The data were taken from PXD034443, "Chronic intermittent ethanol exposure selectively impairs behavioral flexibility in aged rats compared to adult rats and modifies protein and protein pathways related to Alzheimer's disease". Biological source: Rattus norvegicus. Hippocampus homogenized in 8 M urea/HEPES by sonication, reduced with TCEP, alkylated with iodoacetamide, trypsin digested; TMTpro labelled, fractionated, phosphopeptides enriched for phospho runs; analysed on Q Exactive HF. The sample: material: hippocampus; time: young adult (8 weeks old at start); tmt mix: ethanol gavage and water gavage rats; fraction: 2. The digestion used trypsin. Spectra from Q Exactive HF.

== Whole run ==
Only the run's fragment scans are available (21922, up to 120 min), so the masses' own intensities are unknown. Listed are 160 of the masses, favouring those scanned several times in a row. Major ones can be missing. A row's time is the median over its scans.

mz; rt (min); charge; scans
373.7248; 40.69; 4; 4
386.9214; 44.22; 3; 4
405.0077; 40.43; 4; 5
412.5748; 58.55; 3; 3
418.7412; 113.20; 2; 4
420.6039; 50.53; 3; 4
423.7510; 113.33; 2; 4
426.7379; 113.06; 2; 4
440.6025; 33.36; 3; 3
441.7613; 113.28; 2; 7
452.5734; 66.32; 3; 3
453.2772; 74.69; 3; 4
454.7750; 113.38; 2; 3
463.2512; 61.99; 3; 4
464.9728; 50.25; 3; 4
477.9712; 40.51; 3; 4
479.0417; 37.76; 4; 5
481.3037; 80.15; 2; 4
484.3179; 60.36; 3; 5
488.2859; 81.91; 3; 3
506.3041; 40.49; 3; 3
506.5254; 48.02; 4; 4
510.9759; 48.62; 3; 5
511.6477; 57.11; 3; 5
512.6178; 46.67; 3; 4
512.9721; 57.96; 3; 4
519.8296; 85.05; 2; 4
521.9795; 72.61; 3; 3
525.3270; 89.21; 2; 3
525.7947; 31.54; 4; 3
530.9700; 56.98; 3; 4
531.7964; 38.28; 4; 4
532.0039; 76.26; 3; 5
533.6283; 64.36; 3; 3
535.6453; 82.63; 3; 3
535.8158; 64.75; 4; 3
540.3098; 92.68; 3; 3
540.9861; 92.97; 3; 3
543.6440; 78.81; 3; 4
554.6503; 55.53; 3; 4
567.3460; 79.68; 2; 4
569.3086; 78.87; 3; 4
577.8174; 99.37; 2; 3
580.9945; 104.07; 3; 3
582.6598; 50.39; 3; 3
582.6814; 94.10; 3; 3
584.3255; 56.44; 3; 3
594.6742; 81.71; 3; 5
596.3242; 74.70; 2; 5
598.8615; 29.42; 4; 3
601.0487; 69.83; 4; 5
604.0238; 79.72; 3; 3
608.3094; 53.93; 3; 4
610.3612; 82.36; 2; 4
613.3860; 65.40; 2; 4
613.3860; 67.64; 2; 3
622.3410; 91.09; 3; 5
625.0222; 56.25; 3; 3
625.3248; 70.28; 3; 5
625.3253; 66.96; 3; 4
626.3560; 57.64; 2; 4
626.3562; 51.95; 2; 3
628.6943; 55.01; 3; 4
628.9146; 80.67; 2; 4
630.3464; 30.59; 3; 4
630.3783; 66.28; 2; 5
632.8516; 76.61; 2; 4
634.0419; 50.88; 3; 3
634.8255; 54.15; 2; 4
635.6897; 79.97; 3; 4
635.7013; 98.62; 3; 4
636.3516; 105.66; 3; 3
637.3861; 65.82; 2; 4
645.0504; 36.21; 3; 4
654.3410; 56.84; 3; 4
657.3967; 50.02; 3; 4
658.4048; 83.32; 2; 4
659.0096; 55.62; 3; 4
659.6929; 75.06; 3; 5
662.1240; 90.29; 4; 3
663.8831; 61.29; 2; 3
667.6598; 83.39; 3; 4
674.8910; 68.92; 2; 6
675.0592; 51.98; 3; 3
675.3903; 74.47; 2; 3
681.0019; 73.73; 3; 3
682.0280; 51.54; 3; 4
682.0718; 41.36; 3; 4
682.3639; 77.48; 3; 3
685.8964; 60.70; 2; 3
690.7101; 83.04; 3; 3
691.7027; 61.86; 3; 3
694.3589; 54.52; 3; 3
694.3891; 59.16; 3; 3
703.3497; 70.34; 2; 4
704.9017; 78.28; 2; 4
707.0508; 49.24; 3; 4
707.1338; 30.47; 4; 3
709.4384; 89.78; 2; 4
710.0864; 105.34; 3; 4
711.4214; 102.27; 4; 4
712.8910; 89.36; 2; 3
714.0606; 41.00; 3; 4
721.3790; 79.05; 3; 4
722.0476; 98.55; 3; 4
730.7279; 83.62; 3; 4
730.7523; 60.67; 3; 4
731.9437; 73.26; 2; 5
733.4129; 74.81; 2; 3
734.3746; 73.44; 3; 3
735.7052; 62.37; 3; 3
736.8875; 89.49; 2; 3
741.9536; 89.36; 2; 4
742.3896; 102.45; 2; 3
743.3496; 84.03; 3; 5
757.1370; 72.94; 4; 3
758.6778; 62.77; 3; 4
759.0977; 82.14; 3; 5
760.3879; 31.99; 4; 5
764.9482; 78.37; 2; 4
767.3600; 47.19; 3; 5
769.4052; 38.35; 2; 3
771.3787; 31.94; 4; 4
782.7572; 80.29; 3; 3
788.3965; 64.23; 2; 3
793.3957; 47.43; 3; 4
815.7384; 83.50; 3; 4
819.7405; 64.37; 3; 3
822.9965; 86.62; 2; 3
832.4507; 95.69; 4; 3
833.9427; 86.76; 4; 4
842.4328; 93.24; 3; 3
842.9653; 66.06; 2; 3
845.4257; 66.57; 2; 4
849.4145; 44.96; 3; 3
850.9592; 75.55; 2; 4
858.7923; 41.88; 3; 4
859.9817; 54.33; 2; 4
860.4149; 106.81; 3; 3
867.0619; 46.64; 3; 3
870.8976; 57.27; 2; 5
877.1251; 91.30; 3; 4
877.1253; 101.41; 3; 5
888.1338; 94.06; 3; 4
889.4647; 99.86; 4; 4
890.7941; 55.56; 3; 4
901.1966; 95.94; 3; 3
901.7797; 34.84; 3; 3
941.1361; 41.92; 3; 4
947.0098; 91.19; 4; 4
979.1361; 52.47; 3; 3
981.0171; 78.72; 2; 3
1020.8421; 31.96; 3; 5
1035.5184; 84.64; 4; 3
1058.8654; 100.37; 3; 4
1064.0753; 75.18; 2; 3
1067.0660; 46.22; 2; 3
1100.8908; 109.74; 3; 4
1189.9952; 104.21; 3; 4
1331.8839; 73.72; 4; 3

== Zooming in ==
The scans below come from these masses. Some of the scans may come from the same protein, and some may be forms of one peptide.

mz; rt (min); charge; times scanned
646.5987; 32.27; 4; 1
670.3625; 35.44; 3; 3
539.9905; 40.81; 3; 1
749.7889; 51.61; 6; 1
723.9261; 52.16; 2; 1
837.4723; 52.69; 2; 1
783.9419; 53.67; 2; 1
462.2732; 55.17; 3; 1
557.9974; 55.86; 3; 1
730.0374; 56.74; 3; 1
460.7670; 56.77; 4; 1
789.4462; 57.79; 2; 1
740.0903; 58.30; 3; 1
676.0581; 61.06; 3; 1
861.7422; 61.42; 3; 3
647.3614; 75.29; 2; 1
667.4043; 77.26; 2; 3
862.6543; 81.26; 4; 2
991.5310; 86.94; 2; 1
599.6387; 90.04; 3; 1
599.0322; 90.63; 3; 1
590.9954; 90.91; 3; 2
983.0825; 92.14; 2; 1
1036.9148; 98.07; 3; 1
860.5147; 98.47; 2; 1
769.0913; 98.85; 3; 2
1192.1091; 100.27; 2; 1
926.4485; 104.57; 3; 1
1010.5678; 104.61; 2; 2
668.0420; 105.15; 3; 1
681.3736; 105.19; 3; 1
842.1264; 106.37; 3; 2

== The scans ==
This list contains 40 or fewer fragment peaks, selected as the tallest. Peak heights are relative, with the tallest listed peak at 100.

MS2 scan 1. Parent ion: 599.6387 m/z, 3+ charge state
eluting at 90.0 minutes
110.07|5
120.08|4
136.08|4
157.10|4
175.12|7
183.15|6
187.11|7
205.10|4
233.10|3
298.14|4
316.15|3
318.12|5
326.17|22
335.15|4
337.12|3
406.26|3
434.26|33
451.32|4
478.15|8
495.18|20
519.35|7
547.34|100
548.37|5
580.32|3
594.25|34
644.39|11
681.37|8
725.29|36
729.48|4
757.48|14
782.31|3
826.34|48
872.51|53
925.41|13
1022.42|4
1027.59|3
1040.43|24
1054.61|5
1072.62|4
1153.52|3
Explained peaks: 175.12 = y1, 335.15 = y2, 495.18 = y3, 594.25 = y4, 725.29 = y5, 826.34 = y6, 925.41 = y7, 1040.43 = y8, 1153.52 = y9, 434.26 = b1, 547.34 = b2, 644.39 = b3, 757.48 = b4, 872.51 = b5, 1072.62 = b7, 318.12 = y2-NH3, 478.15 = y3-NH3, 1022.42 = y8-H2O, 1054.61 = b7-H2O, 406.26 = a1, 519.35 = a2, 729.48 = a4, 205.10 = int(TM-CO), 233.10 = int(TM), 298.14 = int(DVT-H2O), 316.15 = int(DVT), 326.17 = int(PID)
Top candidate: (+304.21)-ELPIDVTMVC(+57.02)C(+57.02)R
P(correct): 0.99
Also possible: none found

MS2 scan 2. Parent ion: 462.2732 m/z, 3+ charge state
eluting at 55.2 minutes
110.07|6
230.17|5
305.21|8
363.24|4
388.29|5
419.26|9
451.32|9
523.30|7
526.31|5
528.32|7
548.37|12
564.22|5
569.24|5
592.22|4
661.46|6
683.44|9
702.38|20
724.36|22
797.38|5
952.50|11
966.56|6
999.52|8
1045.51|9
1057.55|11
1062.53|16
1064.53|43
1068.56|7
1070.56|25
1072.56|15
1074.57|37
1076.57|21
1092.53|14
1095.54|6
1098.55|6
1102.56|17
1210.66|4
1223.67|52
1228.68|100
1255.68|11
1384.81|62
Explained peaks: 451.32 = y1, 548.37 = y2, 661.46 = y3, 966.56 = y6, 419.26 = b1, 724.36 = b4, 1384.81 = precursor, 305.21 = cleaved tag
Top candidate: (+304.21)-NPADLPK(+304.21) with a sodium ion in place of a proton (+21.982 Da); the site is not settled
P(correct): 0.40
Also possible: another sequence or form (0.60)

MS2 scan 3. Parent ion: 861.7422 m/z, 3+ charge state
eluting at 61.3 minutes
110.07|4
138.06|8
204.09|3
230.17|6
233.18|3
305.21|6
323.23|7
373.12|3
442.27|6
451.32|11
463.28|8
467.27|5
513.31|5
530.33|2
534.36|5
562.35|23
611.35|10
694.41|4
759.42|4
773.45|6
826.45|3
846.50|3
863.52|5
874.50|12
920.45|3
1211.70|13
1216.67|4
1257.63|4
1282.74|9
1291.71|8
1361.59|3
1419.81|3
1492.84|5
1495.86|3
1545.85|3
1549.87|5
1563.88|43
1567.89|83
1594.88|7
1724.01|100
Explained peaks: 451.32 = y1, 611.35 = y2, 463.28 = b2, 562.35 = b3, 773.45 = b6, 874.50 = b7, 534.36 = a3, 846.50 = a7, 305.21 = cleaved tag
Top candidate: (+304.21)-GTVPGGTPC(+57.02)DSSSGTC(+57.02)FC(+57.02)K(+304.21)
P(correct): 0.90
Also possible: none found

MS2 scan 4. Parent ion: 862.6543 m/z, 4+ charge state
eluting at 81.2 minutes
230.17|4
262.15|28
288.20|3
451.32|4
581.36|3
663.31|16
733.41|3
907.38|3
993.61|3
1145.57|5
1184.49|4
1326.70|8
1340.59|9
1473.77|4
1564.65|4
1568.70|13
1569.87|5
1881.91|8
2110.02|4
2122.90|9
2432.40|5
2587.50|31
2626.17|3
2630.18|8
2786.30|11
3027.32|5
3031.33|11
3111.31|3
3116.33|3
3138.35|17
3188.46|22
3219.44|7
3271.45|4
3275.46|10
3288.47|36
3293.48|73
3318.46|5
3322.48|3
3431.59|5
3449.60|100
Explained peaks: 262.15 = y2, 663.31 = y6, 907.38 = y8, 1326.70 = b6, 1473.77 = b7
Top candidate: (+304.21)-ESK(+304.21)EEDFYEDLDRFEEN(+0.98)GTQDSR
P(correct): 0.60
Also possible: another sequence or form (0.40)

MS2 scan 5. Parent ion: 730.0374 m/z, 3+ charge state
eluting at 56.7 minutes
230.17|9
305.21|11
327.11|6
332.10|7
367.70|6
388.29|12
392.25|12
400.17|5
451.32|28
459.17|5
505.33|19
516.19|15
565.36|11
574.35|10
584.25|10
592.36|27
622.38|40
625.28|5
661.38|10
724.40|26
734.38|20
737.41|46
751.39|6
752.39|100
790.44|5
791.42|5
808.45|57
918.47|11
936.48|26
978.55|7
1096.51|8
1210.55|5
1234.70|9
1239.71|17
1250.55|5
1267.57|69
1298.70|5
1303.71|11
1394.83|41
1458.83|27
Explained peaks: 451.32 = y1, 565.36 = y2, 622.38 = y3, 737.41 = y4, 808.45 = y5, 978.55 = y7, 392.25 = b1, 505.33 = b2, 592.36 = b3, 752.39 = b4, 936.48 = b6, 1096.51 = b7, 1210.55 = b8, 1267.57 = b9, 790.44 = y5-H2O, 791.42 = y5-NH3, 574.35 = b3-H2O, 734.38 = b4-H2O, 918.47 = b6-H2O, 1250.55 = b9-NH3, 724.40 = a4, 332.10 = int(C(+57.02)NG), 459.17 = int(PSC(+57.02)N), 516.19 = int(PSC(+57.02)NG), 305.21 = cleaved tag
Top candidate: (+304.21)-SISC(+57.02)PSC(+57.02)NGLADGNK(+304.21)
P(correct): 0.99
Also possible: none found

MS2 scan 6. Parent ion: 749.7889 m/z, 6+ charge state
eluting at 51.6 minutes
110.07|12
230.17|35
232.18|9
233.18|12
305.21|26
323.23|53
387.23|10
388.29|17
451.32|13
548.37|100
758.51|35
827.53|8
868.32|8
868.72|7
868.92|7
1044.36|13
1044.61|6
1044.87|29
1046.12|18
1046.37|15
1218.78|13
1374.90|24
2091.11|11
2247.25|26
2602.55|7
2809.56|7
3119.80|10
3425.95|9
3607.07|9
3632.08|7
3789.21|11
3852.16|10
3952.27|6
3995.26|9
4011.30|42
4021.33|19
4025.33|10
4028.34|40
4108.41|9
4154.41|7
Explained peaks: 451.32 = y1, 548.37 = y2, 758.51 = y4, 4025.33 = y34, 110.07 = immonium H, 305.21 = cleaved tag
Top candidate: (+304.21)-YSGLQPHVVVLVATVRALK(+304.21)M(+15.99)HGGGPTVTAGLPLPK(+304.21) with an M+1 precursor
P(correct): 0.50
Also possible: another sequence or form (0.50)

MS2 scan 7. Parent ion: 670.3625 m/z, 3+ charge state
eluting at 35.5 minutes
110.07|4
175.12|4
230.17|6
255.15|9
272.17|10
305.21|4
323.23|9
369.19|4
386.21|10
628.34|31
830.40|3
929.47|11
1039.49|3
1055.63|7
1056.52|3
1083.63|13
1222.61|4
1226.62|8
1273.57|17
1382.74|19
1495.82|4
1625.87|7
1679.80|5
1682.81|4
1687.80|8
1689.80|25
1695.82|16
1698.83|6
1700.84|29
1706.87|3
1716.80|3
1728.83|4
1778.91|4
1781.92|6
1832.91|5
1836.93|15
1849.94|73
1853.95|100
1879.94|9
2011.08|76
Explained peaks: 175.12 = y1, 272.17 = y2, 386.21 = y3, 628.34 = y5, 830.40 = y7, 255.15 = y2-NH3, 369.19 = y3-NH3, 305.21 = cleaved tag
Top candidate: (+304.21)-K(+304.21)GC(+57.02)QPSDIENPR
P(correct): 0.90
Also possible: none found

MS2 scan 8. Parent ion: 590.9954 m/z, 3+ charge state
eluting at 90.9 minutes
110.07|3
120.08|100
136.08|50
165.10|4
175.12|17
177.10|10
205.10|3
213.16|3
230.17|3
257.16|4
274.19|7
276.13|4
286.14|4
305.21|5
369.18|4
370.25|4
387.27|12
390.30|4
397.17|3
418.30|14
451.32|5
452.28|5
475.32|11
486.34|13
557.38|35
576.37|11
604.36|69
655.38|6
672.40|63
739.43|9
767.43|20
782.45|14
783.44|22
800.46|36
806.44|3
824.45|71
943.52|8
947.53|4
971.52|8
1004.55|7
Explained peaks: 175.12 = y1, 274.19 = y2, 387.27 = y3, 486.34 = y4, 557.38 = y5, 672.40 = y6, 800.46 = y7, 947.53 = y8, 1004.55 = y9, 418.30 = b1, 475.32 = b2, 604.36 = b3, 767.43 = b4, 824.45 = b5, 971.52 = b6, 257.16 = y2-NH3, 370.25 = y3-NH3, 655.38 = y6-NH3, 783.44 = y7-NH3, 806.44 = b5-H2O, 390.30 = a1, 576.37 = a3, 739.43 = a4, 943.52 = a6, 177.10 = int(GF-CO), 205.10 = int(GF), 213.16 = int(VL), 276.13 = int(FQ), 286.14 = int(N(+0.98)AV), 120.08 = immonium F, 136.08 = immonium Y, 305.21 = cleaved tag
Top candidate: (+304.21)-LGEYGFQN(+0.98)AVLVR
P(correct): 0.99
Also possible: none found

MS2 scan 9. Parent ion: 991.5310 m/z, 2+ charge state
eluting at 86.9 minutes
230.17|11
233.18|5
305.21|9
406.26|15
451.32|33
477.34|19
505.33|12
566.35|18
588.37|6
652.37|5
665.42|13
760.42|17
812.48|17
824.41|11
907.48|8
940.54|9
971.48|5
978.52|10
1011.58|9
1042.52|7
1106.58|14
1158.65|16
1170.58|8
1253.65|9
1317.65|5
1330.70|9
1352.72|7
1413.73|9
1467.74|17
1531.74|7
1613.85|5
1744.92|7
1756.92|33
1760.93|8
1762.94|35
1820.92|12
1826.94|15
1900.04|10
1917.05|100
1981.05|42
Explained peaks: 451.32 = y1, 566.35 = y2, 665.42 = y3, 812.48 = y4, 940.54 = y5, 1011.58 = y6, 1158.65 = y7, 1330.70 = y9, 406.26 = b1, 505.33 = b2, 652.37 = b3, 824.41 = b5, 971.48 = b6, 1042.52 = b7, 1170.58 = b8, 1317.65 = b9, 1531.74 = b11, 1413.73 = y10-CH4SO, 588.37 = b3-CH4SO, 760.42 = b5-CH4SO, 907.48 = b6-CH4SO, 978.52 = b7-CH4SO, 1106.58 = b8-CH4SO, 1253.65 = b9-CH4SO, 1352.72 = b10-CH4SO, 1467.74 = b11-CH4SO, 477.34 = a2, 305.21 = cleaved tag
Top candidate: (+304.21)-TVM(+15.99)GDFAQFVDK(+304.21)
P(correct): 0.99
Also possible: none found

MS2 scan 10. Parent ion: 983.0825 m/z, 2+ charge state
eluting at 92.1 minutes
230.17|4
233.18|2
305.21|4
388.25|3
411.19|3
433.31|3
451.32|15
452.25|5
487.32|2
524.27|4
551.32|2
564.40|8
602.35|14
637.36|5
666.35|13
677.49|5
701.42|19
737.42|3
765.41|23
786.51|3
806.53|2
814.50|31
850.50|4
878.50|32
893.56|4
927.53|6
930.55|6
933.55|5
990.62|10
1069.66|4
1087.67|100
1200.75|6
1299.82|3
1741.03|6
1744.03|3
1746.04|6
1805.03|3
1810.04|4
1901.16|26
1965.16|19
Explained peaks: 451.32 = y1, 564.40 = y2, 677.49 = y3, 806.53 = y4, 893.56 = y5, 990.62 = y6, 1087.67 = y7, 1200.75 = y8, 1299.82 = y9, 452.25 = b1, 551.32 = b2, 666.35 = b3, 765.41 = b4, 878.50 = b5, 433.31 = y1-H2O, 1069.66 = y7-H2O, 487.32 = b2-CH4SO, 602.35 = b3-CH4SO, 701.42 = b4-CH4SO, 814.50 = b5-CH4SO, 737.42 = a4, 850.50 = a5, 1965.16 = precursor, 411.19 = int(PPSE), 524.27 = int(PPSEI), 637.36 = int(PPSEIL), 305.21 = cleaved tag
Top candidate: (+304.21)-M(+15.99)VDVIPPSEILK(+304.21)
P(correct): 0.99
Also possible: none found

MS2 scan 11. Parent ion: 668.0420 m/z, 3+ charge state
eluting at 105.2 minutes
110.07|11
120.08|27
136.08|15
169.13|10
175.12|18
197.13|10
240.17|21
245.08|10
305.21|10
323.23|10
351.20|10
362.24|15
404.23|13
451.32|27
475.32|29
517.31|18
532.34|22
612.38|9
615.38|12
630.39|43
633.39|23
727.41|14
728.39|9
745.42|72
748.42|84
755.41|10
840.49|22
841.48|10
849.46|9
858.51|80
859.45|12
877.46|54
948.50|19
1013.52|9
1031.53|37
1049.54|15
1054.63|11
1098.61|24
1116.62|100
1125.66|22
Explained peaks: 175.12 = y1, 404.23 = y3, 517.31 = y4, 630.39 = y5, 745.42 = y6, 858.51 = y7, 1054.63 = y9, 1125.66 = y10, 362.24 = b1, 475.32 = b2, 532.34 = b3, 633.39 = b4, 748.42 = b5, 877.46 = b6, 948.50 = b7, 1031.53 = b8, 612.38 = y5-H2O, 727.41 = y6-H2O, 728.39 = y6-NH3, 840.49 = y7-H2O, 841.48 = y7-NH3, 755.41 = y14-H2O^2, 615.38 = b4-H2O, 859.45 = b6-H2O, 1013.52 = b8-H2O, 849.46 = a6, 169.13 = int(T(-18.01)I-CO), 197.13 = int(T(-18.01)I), 245.08 = int(DE), 305.21 = cleaved tag
Top candidate: (+304.21)-GIGTDEAT(-18.01)IIDIITQR
P(correct): 0.90
Also possible: none found

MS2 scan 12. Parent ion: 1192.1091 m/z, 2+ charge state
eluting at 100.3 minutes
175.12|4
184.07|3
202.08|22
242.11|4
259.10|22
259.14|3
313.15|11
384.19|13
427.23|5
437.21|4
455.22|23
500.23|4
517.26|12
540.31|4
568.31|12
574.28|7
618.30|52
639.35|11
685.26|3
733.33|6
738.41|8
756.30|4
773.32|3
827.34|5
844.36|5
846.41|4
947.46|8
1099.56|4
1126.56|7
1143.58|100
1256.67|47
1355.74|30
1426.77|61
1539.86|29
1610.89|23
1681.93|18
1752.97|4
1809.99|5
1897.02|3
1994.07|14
Explained peaks: 175.12 = y1, 517.26 = y4, 618.30 = y5, 733.33 = y6, 846.41 = y7, 947.46 = y8, 1143.58 = y10, 1256.67 = y11, 1355.74 = y12, 1426.77 = y13, 1539.86 = y14, 1610.89 = y15, 1681.93 = y16, 1752.97 = y17, 1809.99 = y18, 1897.02 = y19, 1994.07 = y20, 202.08 = b2, 259.10 = b3, 773.32 = b9, 844.36 = b10, 500.23 = y4-NH3, 1126.56 = y10-NH3, 184.07 = b2-H2O, 685.26 = b8-NH3, 756.30 = b9-NH3, 827.34 = b10-NH3, 242.11 = int(PSG), 313.15 = int(PSGA), 384.19 = int(PSGAA), 455.22 = int(PSGAAA)
Top candidate: NSGMPSGAAAIAVLPVTLDTPMNR
P(correct): 0.99
Also possible: none found

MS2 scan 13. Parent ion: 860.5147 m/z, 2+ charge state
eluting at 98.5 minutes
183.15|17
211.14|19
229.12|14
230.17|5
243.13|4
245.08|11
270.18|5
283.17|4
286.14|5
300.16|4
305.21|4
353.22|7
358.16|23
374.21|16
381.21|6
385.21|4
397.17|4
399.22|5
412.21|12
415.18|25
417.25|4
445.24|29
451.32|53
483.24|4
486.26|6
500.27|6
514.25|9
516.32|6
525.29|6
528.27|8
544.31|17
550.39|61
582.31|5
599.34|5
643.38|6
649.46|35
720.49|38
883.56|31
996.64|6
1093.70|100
Explained peaks: 451.32 = y1, 550.39 = y2, 649.46 = y3, 720.49 = y4, 883.56 = y5, 996.64 = y6, 1093.70 = y7, 229.12 = b2, 358.16 = b3, 528.27 = b5, 500.27 = a5, 183.15 = int(PL-CO), 211.14 = int(PL), 243.13 = int(EL), 245.08 = int(DE), 270.18 = int(LGV), 300.16 = int(ELG), 374.21 = int(PLY), 399.22 = int(ELGV), 415.18 = int(DELG), 445.24 = int(PLYA), 544.31 = int(PLYAV), 643.38 = int(PLYAVV), 305.21 = cleaved tag
Top candidate: LDELGVPLYAVVK(+304.21)
P(correct): 0.95
Also possible: none found

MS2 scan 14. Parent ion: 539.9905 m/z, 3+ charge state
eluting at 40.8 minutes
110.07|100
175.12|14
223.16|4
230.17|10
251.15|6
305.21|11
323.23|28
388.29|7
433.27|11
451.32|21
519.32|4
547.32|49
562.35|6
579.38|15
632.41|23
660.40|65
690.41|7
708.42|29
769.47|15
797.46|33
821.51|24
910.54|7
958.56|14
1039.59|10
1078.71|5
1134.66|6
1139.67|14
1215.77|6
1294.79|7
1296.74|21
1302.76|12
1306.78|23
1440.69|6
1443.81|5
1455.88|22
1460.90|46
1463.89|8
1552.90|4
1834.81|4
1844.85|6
Explained peaks: 451.32 = y1, 579.38 = y2, 708.42 = y3, 821.51 = y4, 958.56 = y5, 433.27 = b1, 547.32 = b2, 660.40 = b3, 797.46 = b4, 910.54 = b5, 1039.59 = b6, 562.35 = y2-NH3, 690.41 = y3-H2O, 519.32 = a2, 632.41 = a3, 769.47 = a4, 223.16 = int(IH-CO), 251.15 = int(IH), 110.07 = immonium H, 305.21 = cleaved tag
Top candidate: (+304.21)-QNIHLEQK(+304.21)
P(correct): 0.99
Also possible: none found

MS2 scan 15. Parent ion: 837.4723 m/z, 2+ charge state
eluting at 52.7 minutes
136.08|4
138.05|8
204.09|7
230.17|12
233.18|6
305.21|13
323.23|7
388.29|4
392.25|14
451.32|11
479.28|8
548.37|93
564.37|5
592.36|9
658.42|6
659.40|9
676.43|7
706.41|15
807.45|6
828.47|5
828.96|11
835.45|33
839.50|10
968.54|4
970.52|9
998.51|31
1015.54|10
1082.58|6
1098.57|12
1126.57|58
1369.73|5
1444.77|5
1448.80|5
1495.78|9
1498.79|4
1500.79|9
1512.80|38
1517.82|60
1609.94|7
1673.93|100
Explained peaks: 451.32 = y1, 548.37 = y2, 676.43 = y3, 839.50 = y4, 968.54 = y5, 1082.58 = y6, 392.25 = b1, 479.28 = b2, 592.36 = b3, 706.41 = b4, 835.45 = b5, 998.51 = b6, 1126.57 = b7, 658.42 = y3-H2O, 659.40 = y3-NH3, 564.37 = a3, 807.45 = a5, 970.52 = a6, 1098.57 = a7, 828.47 = precursor-H2O^2, 828.96 = precursor-NH3^2, 1673.93 = precursor, 136.08 = immonium Y, 305.21 = cleaved tag
Top candidate: (+304.21)-SSLNEYQPK(+304.21)
P(correct): 0.99
Also possible: none found

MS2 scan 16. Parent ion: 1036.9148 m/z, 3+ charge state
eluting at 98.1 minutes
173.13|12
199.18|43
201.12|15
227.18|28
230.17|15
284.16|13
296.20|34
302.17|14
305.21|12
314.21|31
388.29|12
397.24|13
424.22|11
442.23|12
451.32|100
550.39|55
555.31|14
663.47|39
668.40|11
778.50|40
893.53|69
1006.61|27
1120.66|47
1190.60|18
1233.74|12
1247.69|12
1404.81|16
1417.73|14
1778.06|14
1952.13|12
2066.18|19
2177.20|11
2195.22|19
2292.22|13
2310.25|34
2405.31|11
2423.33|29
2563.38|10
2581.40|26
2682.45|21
Explained peaks: 451.32 = y1, 550.39 = y2, 663.47 = y3, 778.50 = y4, 893.53 = y5, 1006.61 = y6, 1120.66 = y7, 1233.74 = y8, 1404.81 = y10, 1952.13 = y12, 2066.18 = y13, 2195.22 = y14, 2310.25 = y15, 2423.33 = y16, 1247.69 = y17^2, 2581.40 = y18, 2682.45 = y19, 227.18 = b2, 314.21 = b3, 2177.20 = y14-H2O, 2292.22 = y15-H2O, 2405.31 = y16-H2O, 2563.38 = y18-H2O, 296.20 = b3-H2O, 668.40 = b7-H2O, 199.18 = a2, 173.13 = int(IS-CO), 201.12 = int(IS), 284.16 = int(SLT-H2O), 302.17 = int(SLT), 305.21 = cleaved tag
Top candidate: LISLTSALDENK(+304.21)DGNINIDDLVK(+304.21)
P(correct): 0.99
Also possible: none found

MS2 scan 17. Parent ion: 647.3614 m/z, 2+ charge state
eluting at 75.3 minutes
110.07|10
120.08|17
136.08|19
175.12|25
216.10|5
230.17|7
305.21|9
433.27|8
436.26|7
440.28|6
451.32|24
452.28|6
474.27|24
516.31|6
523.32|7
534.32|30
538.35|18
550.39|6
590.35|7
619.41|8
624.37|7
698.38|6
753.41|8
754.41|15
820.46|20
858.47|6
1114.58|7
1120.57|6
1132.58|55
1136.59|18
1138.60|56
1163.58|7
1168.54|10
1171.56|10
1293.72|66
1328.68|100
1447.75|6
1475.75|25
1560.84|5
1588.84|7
Explained peaks: 175.12 = y1, 474.27 = y4, 858.47 = y8, 436.26 = b1, 820.46 = b5, 1293.72 = precursor, 305.21 = cleaved tag
Top candidate: (+304.21)-MVLGDIADR
P(correct): 0.90
Also possible: none found

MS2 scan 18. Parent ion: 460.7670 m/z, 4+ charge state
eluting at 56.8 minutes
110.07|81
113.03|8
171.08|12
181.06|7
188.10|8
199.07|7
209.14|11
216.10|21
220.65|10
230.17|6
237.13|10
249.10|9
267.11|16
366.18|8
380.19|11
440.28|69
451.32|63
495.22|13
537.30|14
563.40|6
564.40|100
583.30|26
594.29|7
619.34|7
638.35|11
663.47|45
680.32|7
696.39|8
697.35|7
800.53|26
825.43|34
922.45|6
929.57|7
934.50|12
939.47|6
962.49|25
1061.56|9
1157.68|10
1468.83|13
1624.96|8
Explained peaks: 451.32 = y1, 564.40 = y2, 663.47 = y3, 800.53 = y4, 929.57 = y5, 1157.68 = y7, 209.14 = int(HV-CO), 237.13 = int(HV), 249.10 = int(EH-H2O), 267.11 = int(EH), 366.18 = int(EHV), 380.19 = int(IEH), 495.22 = int(DIEH), 110.07 = immonium H
Top candidate: (+304.21)-TNYDIEHVIK(+304.21)
P(correct): 0.99
Also possible: none found

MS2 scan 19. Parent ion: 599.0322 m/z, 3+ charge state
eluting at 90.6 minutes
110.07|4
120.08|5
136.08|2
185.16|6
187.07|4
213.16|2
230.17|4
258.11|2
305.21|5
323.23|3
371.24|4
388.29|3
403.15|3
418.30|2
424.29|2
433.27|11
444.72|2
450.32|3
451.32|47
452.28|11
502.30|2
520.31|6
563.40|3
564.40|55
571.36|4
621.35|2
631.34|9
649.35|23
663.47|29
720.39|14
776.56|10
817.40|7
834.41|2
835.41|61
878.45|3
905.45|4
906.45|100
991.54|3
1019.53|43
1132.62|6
Explained peaks: 451.32 = y1, 564.40 = y2, 663.47 = y3, 776.56 = y4, 433.27 = b1, 520.31 = b2, 649.35 = b3, 720.39 = b4, 835.41 = b5, 906.45 = b6, 1019.53 = b7, 1132.62 = b8, 502.30 = b2-H2O, 631.34 = b3-H2O, 817.40 = b5-H2O, 621.35 = a3, 878.45 = a6, 991.54 = a7, 185.16 = int(LV-CO), 187.07 = int(AD), 213.16 = int(LV), 258.11 = int(ADA), 403.15 = int(SEAD), 305.21 = cleaved tag
Top candidate: (+304.21)-QSEADALLVLK(+304.21)
P(correct): 0.99
Also possible: none found

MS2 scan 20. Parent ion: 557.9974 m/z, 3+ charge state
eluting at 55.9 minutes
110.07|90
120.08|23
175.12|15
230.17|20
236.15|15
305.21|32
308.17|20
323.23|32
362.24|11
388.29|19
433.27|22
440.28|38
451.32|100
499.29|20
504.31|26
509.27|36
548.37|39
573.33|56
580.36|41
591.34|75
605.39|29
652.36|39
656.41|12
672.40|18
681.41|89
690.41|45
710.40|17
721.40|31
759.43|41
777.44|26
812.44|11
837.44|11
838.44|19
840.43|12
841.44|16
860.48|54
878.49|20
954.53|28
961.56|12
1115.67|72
Explained peaks: 451.32 = y1, 580.36 = y2, 681.41 = y3, 433.27 = b1, 504.31 = b2, 591.34 = b3, 690.41 = b4, 777.44 = b5, 878.49 = b6, 573.33 = b3-H2O, 672.40 = b4-H2O, 759.43 = b5-H2O, 860.48 = b6-H2O, 305.21 = cleaved tag
Top candidate: (+304.21)-QASVSTITEK(+304.21)
P(correct): 0.99
Also possible: none found

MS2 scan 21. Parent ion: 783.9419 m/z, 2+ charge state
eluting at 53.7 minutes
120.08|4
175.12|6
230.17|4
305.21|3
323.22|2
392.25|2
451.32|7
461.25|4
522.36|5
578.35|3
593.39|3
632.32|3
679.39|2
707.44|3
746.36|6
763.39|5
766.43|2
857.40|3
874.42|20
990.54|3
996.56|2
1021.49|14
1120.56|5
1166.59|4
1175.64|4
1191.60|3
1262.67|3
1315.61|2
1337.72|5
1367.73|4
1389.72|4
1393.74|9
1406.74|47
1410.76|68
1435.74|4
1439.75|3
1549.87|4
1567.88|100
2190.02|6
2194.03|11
Explained peaks: 175.12 = y1, 1175.64 = y11, 392.25 = b1, 578.35 = b3, 679.39 = b4, 766.43 = b5, 1166.59 = b9, 305.21 = cleaved tag
Top candidate: (+304.21)-SSVTSTGNQLLR
P(correct): 0.90
Also possible: none found

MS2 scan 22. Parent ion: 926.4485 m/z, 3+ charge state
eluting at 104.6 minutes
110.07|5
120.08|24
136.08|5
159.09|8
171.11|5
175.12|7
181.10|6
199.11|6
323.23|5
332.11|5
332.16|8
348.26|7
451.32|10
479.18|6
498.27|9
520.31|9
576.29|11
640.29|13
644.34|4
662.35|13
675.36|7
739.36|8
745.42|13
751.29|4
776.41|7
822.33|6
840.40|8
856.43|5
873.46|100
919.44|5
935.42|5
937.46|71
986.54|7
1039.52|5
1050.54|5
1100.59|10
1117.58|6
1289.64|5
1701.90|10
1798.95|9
Explained peaks: 175.12 = y1, 640.29 = y5, 739.36 = y6, 840.40 = y7, 937.46 = y8, 1050.54 = y9, 662.35 = b6, 576.29 = y5-CH4SO, 675.36 = y6-CH4SO, 776.41 = y7-CH4SO, 873.46 = y8-CH4SO, 919.44 = y8-H2O, 986.54 = y9-CH4SO, 1117.58 = y10-CH4SO, 332.16 = b3-H2O, 644.34 = b6-H2O, 332.11 = int(SED), 479.18 = int(FSED), 120.08 = immonium F
Top candidate: TTFVNVIASGQFSEDMIPTVGFNM(+15.99)R
P(correct): 0.90
Also possible: none found

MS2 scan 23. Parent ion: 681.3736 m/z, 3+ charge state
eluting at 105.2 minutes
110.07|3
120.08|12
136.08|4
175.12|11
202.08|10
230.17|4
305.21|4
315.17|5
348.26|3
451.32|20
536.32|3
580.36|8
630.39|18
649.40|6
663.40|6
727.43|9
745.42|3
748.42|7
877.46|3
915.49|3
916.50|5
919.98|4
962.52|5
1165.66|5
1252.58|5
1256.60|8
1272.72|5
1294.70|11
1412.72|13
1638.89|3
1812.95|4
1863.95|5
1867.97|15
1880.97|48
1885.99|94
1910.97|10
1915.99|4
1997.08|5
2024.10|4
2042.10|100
Explained peaks: -
Top candidate: unidentified

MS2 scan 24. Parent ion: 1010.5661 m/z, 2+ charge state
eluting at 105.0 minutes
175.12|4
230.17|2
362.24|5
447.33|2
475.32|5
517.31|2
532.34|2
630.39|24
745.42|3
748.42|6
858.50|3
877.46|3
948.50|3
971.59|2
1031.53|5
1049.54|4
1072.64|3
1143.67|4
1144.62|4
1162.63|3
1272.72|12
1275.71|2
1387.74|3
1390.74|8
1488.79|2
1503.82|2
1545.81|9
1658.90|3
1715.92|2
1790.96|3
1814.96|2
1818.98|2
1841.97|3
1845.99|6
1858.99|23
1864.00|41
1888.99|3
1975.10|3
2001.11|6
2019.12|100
Relative to scan 11, this peptide measures about 18.01 Da heavier. Recurring here: that scan's b5, b6, b7, y1, y4, y5, y6 and y7. Moved by the same mass: scan 11's b8 to 1049.54, y9 to 1072.64, y10 to 1143.67.
Explained peaks: 175.12 = y1, 517.31 = y4, 630.39 = y5, 745.42 = y6, 858.50 = y7, 971.59 = y8, 1072.64 = y9, 1143.67 = y10, 1272.72 = y11, 1387.74 = y12, 1488.79 = y13, 1545.81 = y14, 1658.90 = y15, 362.24 = b1, 475.32 = b2, 532.34 = b3, 748.42 = b5, 877.46 = b6, 948.50 = b7, 1049.54 = b8, 1162.63 = b9, 1275.71 = b10, 1390.74 = b11, 1503.82 = b12, 1031.53 = b8-H2O, 1144.62 = b9-H2O, 447.33 = a2
Top candidate: (+304.21)-GIGTDEATIIDIITQR
P(correct): 0.99
Also possible: none found

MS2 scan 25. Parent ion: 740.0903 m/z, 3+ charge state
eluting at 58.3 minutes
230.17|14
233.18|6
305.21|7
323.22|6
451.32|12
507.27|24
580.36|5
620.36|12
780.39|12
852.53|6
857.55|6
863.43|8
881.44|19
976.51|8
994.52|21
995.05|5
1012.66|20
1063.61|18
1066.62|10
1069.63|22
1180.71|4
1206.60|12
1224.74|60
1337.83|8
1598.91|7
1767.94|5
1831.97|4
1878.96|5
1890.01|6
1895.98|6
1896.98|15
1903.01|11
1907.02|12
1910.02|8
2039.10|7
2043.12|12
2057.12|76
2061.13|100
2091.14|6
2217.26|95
Explained peaks: 451.32 = y1, 580.36 = y2, 1012.66 = y3, 1224.74 = y5, 1337.83 = y6, 1598.91 = y8, 507.27 = b2, 620.36 = b3, 780.39 = b4, 881.44 = b5, 994.52 = b6, 1206.60 = b8, 1767.94 = b10, 863.43 = b5-H2O, 976.51 = b6-H2O, 305.21 = cleaved tag
Top candidate: (+304.21)-SDIC(+57.02)TLPDK(+304.21)EK(+304.21)
P(correct): 0.99
Also possible: none found

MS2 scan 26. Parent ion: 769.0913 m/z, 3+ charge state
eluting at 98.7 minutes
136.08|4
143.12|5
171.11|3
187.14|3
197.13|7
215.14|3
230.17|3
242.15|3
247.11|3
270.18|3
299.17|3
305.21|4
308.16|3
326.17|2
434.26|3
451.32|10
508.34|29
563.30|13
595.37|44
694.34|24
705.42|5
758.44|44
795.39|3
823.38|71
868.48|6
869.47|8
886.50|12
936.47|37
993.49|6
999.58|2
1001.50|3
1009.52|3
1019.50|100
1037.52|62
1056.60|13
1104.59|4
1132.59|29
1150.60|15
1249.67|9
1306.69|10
Explained peaks: 451.32 = y1, 508.34 = y2, 595.37 = y3, 758.44 = y4, 886.50 = y5, 999.58 = y6, 1056.60 = y7, 434.26 = b1, 563.30 = b2, 694.34 = b3, 823.38 = b4, 936.47 = b5, 1037.52 = b6, 1150.60 = b7, 1249.67 = b8, 1306.69 = b9, 868.48 = y5-H2O, 869.47 = y5-NH3, 1019.50 = b6-H2O, 1132.59 = b7-H2O, 795.39 = a4, 1009.52 = a6, 143.12 = int(GL-CO), 171.11 = int(GL), 187.14 = int(LT-CO), 197.13 = int(LT-H2O), 215.14 = int(LT), 242.15 = int(LQ), 270.18 = int(LVG), 299.17 = int(GLQ), 136.08 = immonium Y, 305.21 = cleaved tag
Top candidate: (+304.21)-EEMELTLVGLQYSGK(+304.21)
P(correct): 0.99
Also possible: none found

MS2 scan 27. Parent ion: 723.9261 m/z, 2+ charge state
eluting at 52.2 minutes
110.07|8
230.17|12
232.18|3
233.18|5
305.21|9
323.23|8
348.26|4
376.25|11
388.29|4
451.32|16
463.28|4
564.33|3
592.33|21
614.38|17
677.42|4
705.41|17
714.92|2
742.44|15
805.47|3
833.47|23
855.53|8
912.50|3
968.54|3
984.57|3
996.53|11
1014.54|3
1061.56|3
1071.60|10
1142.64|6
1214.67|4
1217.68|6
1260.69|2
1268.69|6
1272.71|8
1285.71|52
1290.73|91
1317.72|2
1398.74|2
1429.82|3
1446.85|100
Explained peaks: 451.32 = y1, 614.38 = y2, 742.44 = y3, 855.53 = y4, 984.57 = y5, 1071.60 = y6, 376.25 = b1, 463.28 = b2, 592.33 = b3, 705.41 = b4, 833.47 = b5, 996.53 = b6, 348.26 = a1, 564.33 = a3, 677.42 = a4, 805.47 = a5, 968.54 = a6, 714.92 = precursor-H2O^2, 1446.85 = precursor, 305.21 = cleaved tag
Top candidate: (+304.21)-ASEIQYK(+304.21)
P(correct): 0.99
Also possible: none found

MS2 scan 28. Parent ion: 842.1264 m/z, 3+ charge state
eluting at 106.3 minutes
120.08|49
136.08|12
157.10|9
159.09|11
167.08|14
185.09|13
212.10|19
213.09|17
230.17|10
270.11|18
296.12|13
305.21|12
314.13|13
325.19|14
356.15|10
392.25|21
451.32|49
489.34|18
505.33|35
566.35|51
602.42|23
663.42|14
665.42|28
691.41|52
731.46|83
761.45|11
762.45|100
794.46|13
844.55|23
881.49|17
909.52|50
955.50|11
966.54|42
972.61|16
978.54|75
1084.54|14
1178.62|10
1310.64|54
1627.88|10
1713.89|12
Explained peaks: 955.50 = y7, 1084.54 = y8, 1310.64 = y10, 489.34 = b2, 602.42 = b3, 731.46 = b4, 844.55 = b5, 972.61 = b6, 356.15 = int(EPE), 120.08 = immonium F, 136.08 = immonium Y, 305.21 = cleaved tag
Top candidate: (+304.21)-ALLELQLEPEELYQTFQR
P(correct): 0.90
Also possible: none found

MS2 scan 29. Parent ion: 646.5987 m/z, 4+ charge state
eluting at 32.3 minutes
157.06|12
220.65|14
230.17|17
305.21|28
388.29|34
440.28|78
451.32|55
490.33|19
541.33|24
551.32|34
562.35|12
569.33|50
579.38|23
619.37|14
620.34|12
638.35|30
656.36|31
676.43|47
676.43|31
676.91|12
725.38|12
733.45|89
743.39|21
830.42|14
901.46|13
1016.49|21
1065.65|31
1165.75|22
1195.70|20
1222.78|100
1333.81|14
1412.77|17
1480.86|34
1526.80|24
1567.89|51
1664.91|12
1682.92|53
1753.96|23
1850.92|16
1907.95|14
Explained peaks: 451.32 = y1, 579.38 = y2, 676.43 = y3, 733.45 = y4, 1165.75 = y5, 1222.78 = y6, 1480.86 = y8, 1567.89 = y9, 1682.92 = y10, 1753.96 = y11, 569.33 = b2, 656.36 = b3, 743.39 = b4, 830.42 = b5, 901.46 = b6, 1016.49 = b7, 1850.92 = b12, 1907.95 = b13, 562.35 = y2-NH3, 1333.81 = y7-H2O, 1664.91 = y10-H2O, 551.32 = b2-H2O, 638.35 = b3-H2O, 725.38 = b4-H2O, 440.28 = a1, 541.33 = a2, 490.33 = int(GK(+304.21)), 619.37 = int(EGK(+304.21)), 305.21 = cleaved tag
Top candidate: (+304.21)-YTSSSADSEEGK(+304.21)GPQK(+304.21)
P(correct): 0.99
Also possible: none found

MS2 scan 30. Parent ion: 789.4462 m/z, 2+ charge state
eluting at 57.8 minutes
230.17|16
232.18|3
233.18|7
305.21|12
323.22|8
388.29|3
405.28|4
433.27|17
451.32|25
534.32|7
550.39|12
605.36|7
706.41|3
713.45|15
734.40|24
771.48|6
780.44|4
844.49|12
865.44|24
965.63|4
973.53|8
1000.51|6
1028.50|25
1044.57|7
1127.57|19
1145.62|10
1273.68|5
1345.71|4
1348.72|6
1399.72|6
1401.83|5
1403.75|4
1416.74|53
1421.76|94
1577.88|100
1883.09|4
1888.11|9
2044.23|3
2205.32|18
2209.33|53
Explained peaks: 451.32 = y1, 550.39 = y2, 713.45 = y3, 844.49 = y4, 973.53 = y5, 1044.57 = y6, 1145.62 = y7, 433.27 = b1, 534.32 = b2, 605.36 = b3, 734.40 = b4, 865.44 = b5, 1028.50 = b6, 1127.57 = b7, 405.28 = a1, 706.41 = a4, 1000.51 = a6, 780.44 = precursor-H2O^2, 1577.88 = precursor, 305.21 = cleaved tag
Top candidate: (+304.21)-QTAEMYVK(+304.21)
P(correct): 0.99
Also possible: none found

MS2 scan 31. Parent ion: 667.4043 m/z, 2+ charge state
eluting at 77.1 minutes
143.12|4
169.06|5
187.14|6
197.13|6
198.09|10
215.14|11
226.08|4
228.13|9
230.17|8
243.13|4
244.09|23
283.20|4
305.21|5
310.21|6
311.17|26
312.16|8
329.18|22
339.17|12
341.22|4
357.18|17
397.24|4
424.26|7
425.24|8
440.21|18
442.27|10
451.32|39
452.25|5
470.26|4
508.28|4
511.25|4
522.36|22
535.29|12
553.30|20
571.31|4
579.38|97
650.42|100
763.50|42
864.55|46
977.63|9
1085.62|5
Explained peaks: 451.32 = y1, 522.36 = y2, 579.38 = y3, 650.42 = y4, 763.50 = y5, 864.55 = y6, 977.63 = y7, 244.09 = b3, 357.18 = b4, 470.26 = b5, 571.31 = b6, 169.06 = b2-H2O, 226.08 = b3-H2O, 339.17 = b4-H2O, 452.25 = b5-H2O, 553.30 = b6-H2O, 329.18 = a4, 442.27 = a5, 187.14 = int(LT-CO), 197.13 = int(LT-H2O), 215.14 = int(LT), 228.13 = int(GGL), 341.22 = int(GGLL), 305.21 = cleaved tag
Top candidate: EGGLLTLAGAK(+304.21)
P(correct): 0.99
Also possible: none found

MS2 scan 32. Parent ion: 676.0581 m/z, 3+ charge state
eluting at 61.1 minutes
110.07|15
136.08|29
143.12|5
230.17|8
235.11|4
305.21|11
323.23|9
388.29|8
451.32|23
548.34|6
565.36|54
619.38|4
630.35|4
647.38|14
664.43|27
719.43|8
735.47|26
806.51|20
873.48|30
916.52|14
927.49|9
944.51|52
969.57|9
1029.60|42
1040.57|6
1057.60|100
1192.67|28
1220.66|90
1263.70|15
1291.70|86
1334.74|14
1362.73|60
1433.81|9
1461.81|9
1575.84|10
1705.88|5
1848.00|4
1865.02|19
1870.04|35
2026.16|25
Explained peaks: 451.32 = y1, 565.36 = y2, 664.43 = y3, 735.47 = y4, 806.51 = y5, 969.57 = y6, 647.38 = b3, 873.48 = b5, 944.51 = b6, 1057.60 = b7, 1220.66 = b8, 1291.70 = b9, 1362.73 = b10, 1461.81 = b11, 1575.84 = b12, 548.34 = y2-NH3, 630.35 = b3-NH3, 927.49 = b6-NH3, 1040.57 = b7-NH3, 619.38 = a3, 916.52 = a6, 1029.60 = a7, 1192.67 = a8, 1263.70 = a9, 1334.74 = a10, 1433.81 = a11, 2026.16 = precursor, 235.11 = int(YA), 136.08 = immonium Y, 305.21 = cleaved tag
Top candidate: (+304.21)-RGEPEALYAAVNK(+304.21)
P(correct): 0.99
Also possible: none found

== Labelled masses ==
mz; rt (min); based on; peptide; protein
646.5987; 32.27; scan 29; (+304.21)-YTSSSADSEEGK(+304.21)GPQK(+304.21); Tenm4
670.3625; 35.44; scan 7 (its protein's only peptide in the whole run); (+304.21)-K(+304.21)GC(+57.02)QPSDIENPR; Itgb1 (rests on one peptide)
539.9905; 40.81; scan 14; (+304.21)-QNIHLEQK(+304.21); Syne1
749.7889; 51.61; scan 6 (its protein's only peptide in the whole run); (+304.21)-YSGLQPHVVVLVATVRALK(+304.21)M(+15.99)HGGGPTVTAGLPLPK(+304.21) with an M+1 precursor (uncertain); Mthfd1, if the peptide is right (rests on one peptide)
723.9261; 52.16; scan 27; (+304.21)-ASEIQYK(+304.21); Syne1
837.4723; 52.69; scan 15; (+304.21)-SSLNEYQPK(+304.21); Syne1
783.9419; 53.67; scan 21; (+304.21)-SSVTSTGNQLLR; Syne1
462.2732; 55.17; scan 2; (+304.21)-NPADLPK(+304.21) with a sodium ion in place of a proton (+21.982 Da) (unlocalised) (only a guess); Eef2, if the peptide is right
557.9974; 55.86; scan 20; (+304.21)-QASVSTITEK(+304.21); Syne1
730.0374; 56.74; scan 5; (+304.21)-SISC(+57.02)PSC(+57.02)NGLADGNK(+304.21); Tenm4
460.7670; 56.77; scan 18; (+304.21)-TNYDIEHVIK(+304.21); Anxa6
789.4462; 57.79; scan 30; (+304.21)-QTAEMYVK(+304.21); Syne1
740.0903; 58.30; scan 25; (+304.21)-SDIC(+57.02)TLPDK(+304.21)EK(+304.21); Alb
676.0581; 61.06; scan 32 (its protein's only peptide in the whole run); (+304.21)-RGEPEALYAAVNK(+304.21); Itsn2 (rests on one peptide)
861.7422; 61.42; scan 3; (+304.21)-GTVPGGTPC(+57.02)DSSSGTC(+57.02)FC(+57.02)K(+304.21); Lamb2
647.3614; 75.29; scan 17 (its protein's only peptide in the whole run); (+304.21)-MVLGDIADR; Snrk (rests on one peptide)
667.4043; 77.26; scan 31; EGGLLTLAGAK(+304.21); Qdpr
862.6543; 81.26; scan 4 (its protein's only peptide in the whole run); (+304.21)-ESK(+304.21)EEDFYEDLDRFEEN(+0.98)GTQDSR (uncertain); Gucy1b1, if the peptide is right (rests on one peptide)
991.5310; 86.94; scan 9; (+304.21)-TVM(+15.99)GDFAQFVDK(+304.21); Alb
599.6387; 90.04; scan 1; (+304.21)-ELPIDVTMVC(+57.02)C(+57.02)R; Mpdz
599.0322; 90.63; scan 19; (+304.21)-QSEADALLVLK(+304.21); Syne1
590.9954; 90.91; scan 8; (+304.21)-LGEYGFQN(+0.98)AVLVR; Alb
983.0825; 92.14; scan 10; (+304.21)-M(+15.99)VDVIPPSEILK(+304.21); Letm1
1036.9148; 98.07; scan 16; LISLTSALDENK(+304.21)DGNINIDDLVK(+304.21); Letm1
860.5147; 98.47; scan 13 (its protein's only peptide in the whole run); LDELGVPLYAVVK(+304.21); Prxl2a (rests on one peptide)
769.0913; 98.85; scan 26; (+304.21)-EEMELTLVGLQYSGK(+304.21); Arl8b
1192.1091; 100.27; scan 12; NSGMPSGAAAIAVLPVTLDTPMNR; Qdpr
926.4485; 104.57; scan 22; TTFVNVIASGQFSEDMIPTVGFNM(+15.99)R; Arl8b
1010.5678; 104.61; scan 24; (+304.21)-GIGTDEATIIDIITQR; Anxa6
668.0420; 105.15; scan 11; (+304.21)-GIGTDEAT(-18.01)IIDIITQR; Anxa6
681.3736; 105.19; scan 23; unknown; -
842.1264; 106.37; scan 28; (+304.21)-ALLELQLEPEELYQTFQR; Eef2

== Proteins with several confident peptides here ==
- Scans 5 and 29: 2 peptides of Teneurin transmembrane protein 4 (Tenm4, A0ABK0LJN5). These scans cover residues 47-62 and 1309-1323 of its 2864 residues.
- Scans 8, 9 and 25: 3 peptides of Albumin (Alb, P02770). These scans cover residues 422-434, 535-545 and 570-581 of its 608 residues.
- Scans 10 and 16: 2 peptides of Mitochondrial proton/calcium exchanger protein (Letm1, Q5XIN6). These scans cover residues 514-525 and 668-690 of its 739 residues.
- Scans 11, 18 and 24: 2 peptides of Annexin A6 (Anxa6, P48037). These scans cover residues 378-393 and 570-579 of its 673 residues.
- Scans 12 and 31: 2 peptides of Dihydropteridine reductase (Qdpr, P11348). These scans cover residues 125-135 and 165-188 of its 241 residues.
- Scans 14, 15, 19, 20, 21, 27 and 30: 7 peptides of Spectrin repeat containing nuclear envelope protein 1 (Syne1, A0ABK0LEP2). These scans cover residues 555-562, 1958-1968, 4174-4183, 6378-6385, 6740-6748, 6860-6871 and 7855-7861 of its 8820 residues.
- Scans 22 and 26: 2 peptides of ADP-ribosylation factor-like protein 8B (Arl8b, Q66HA6). These scans cover residues 19-58 of its 186 residues.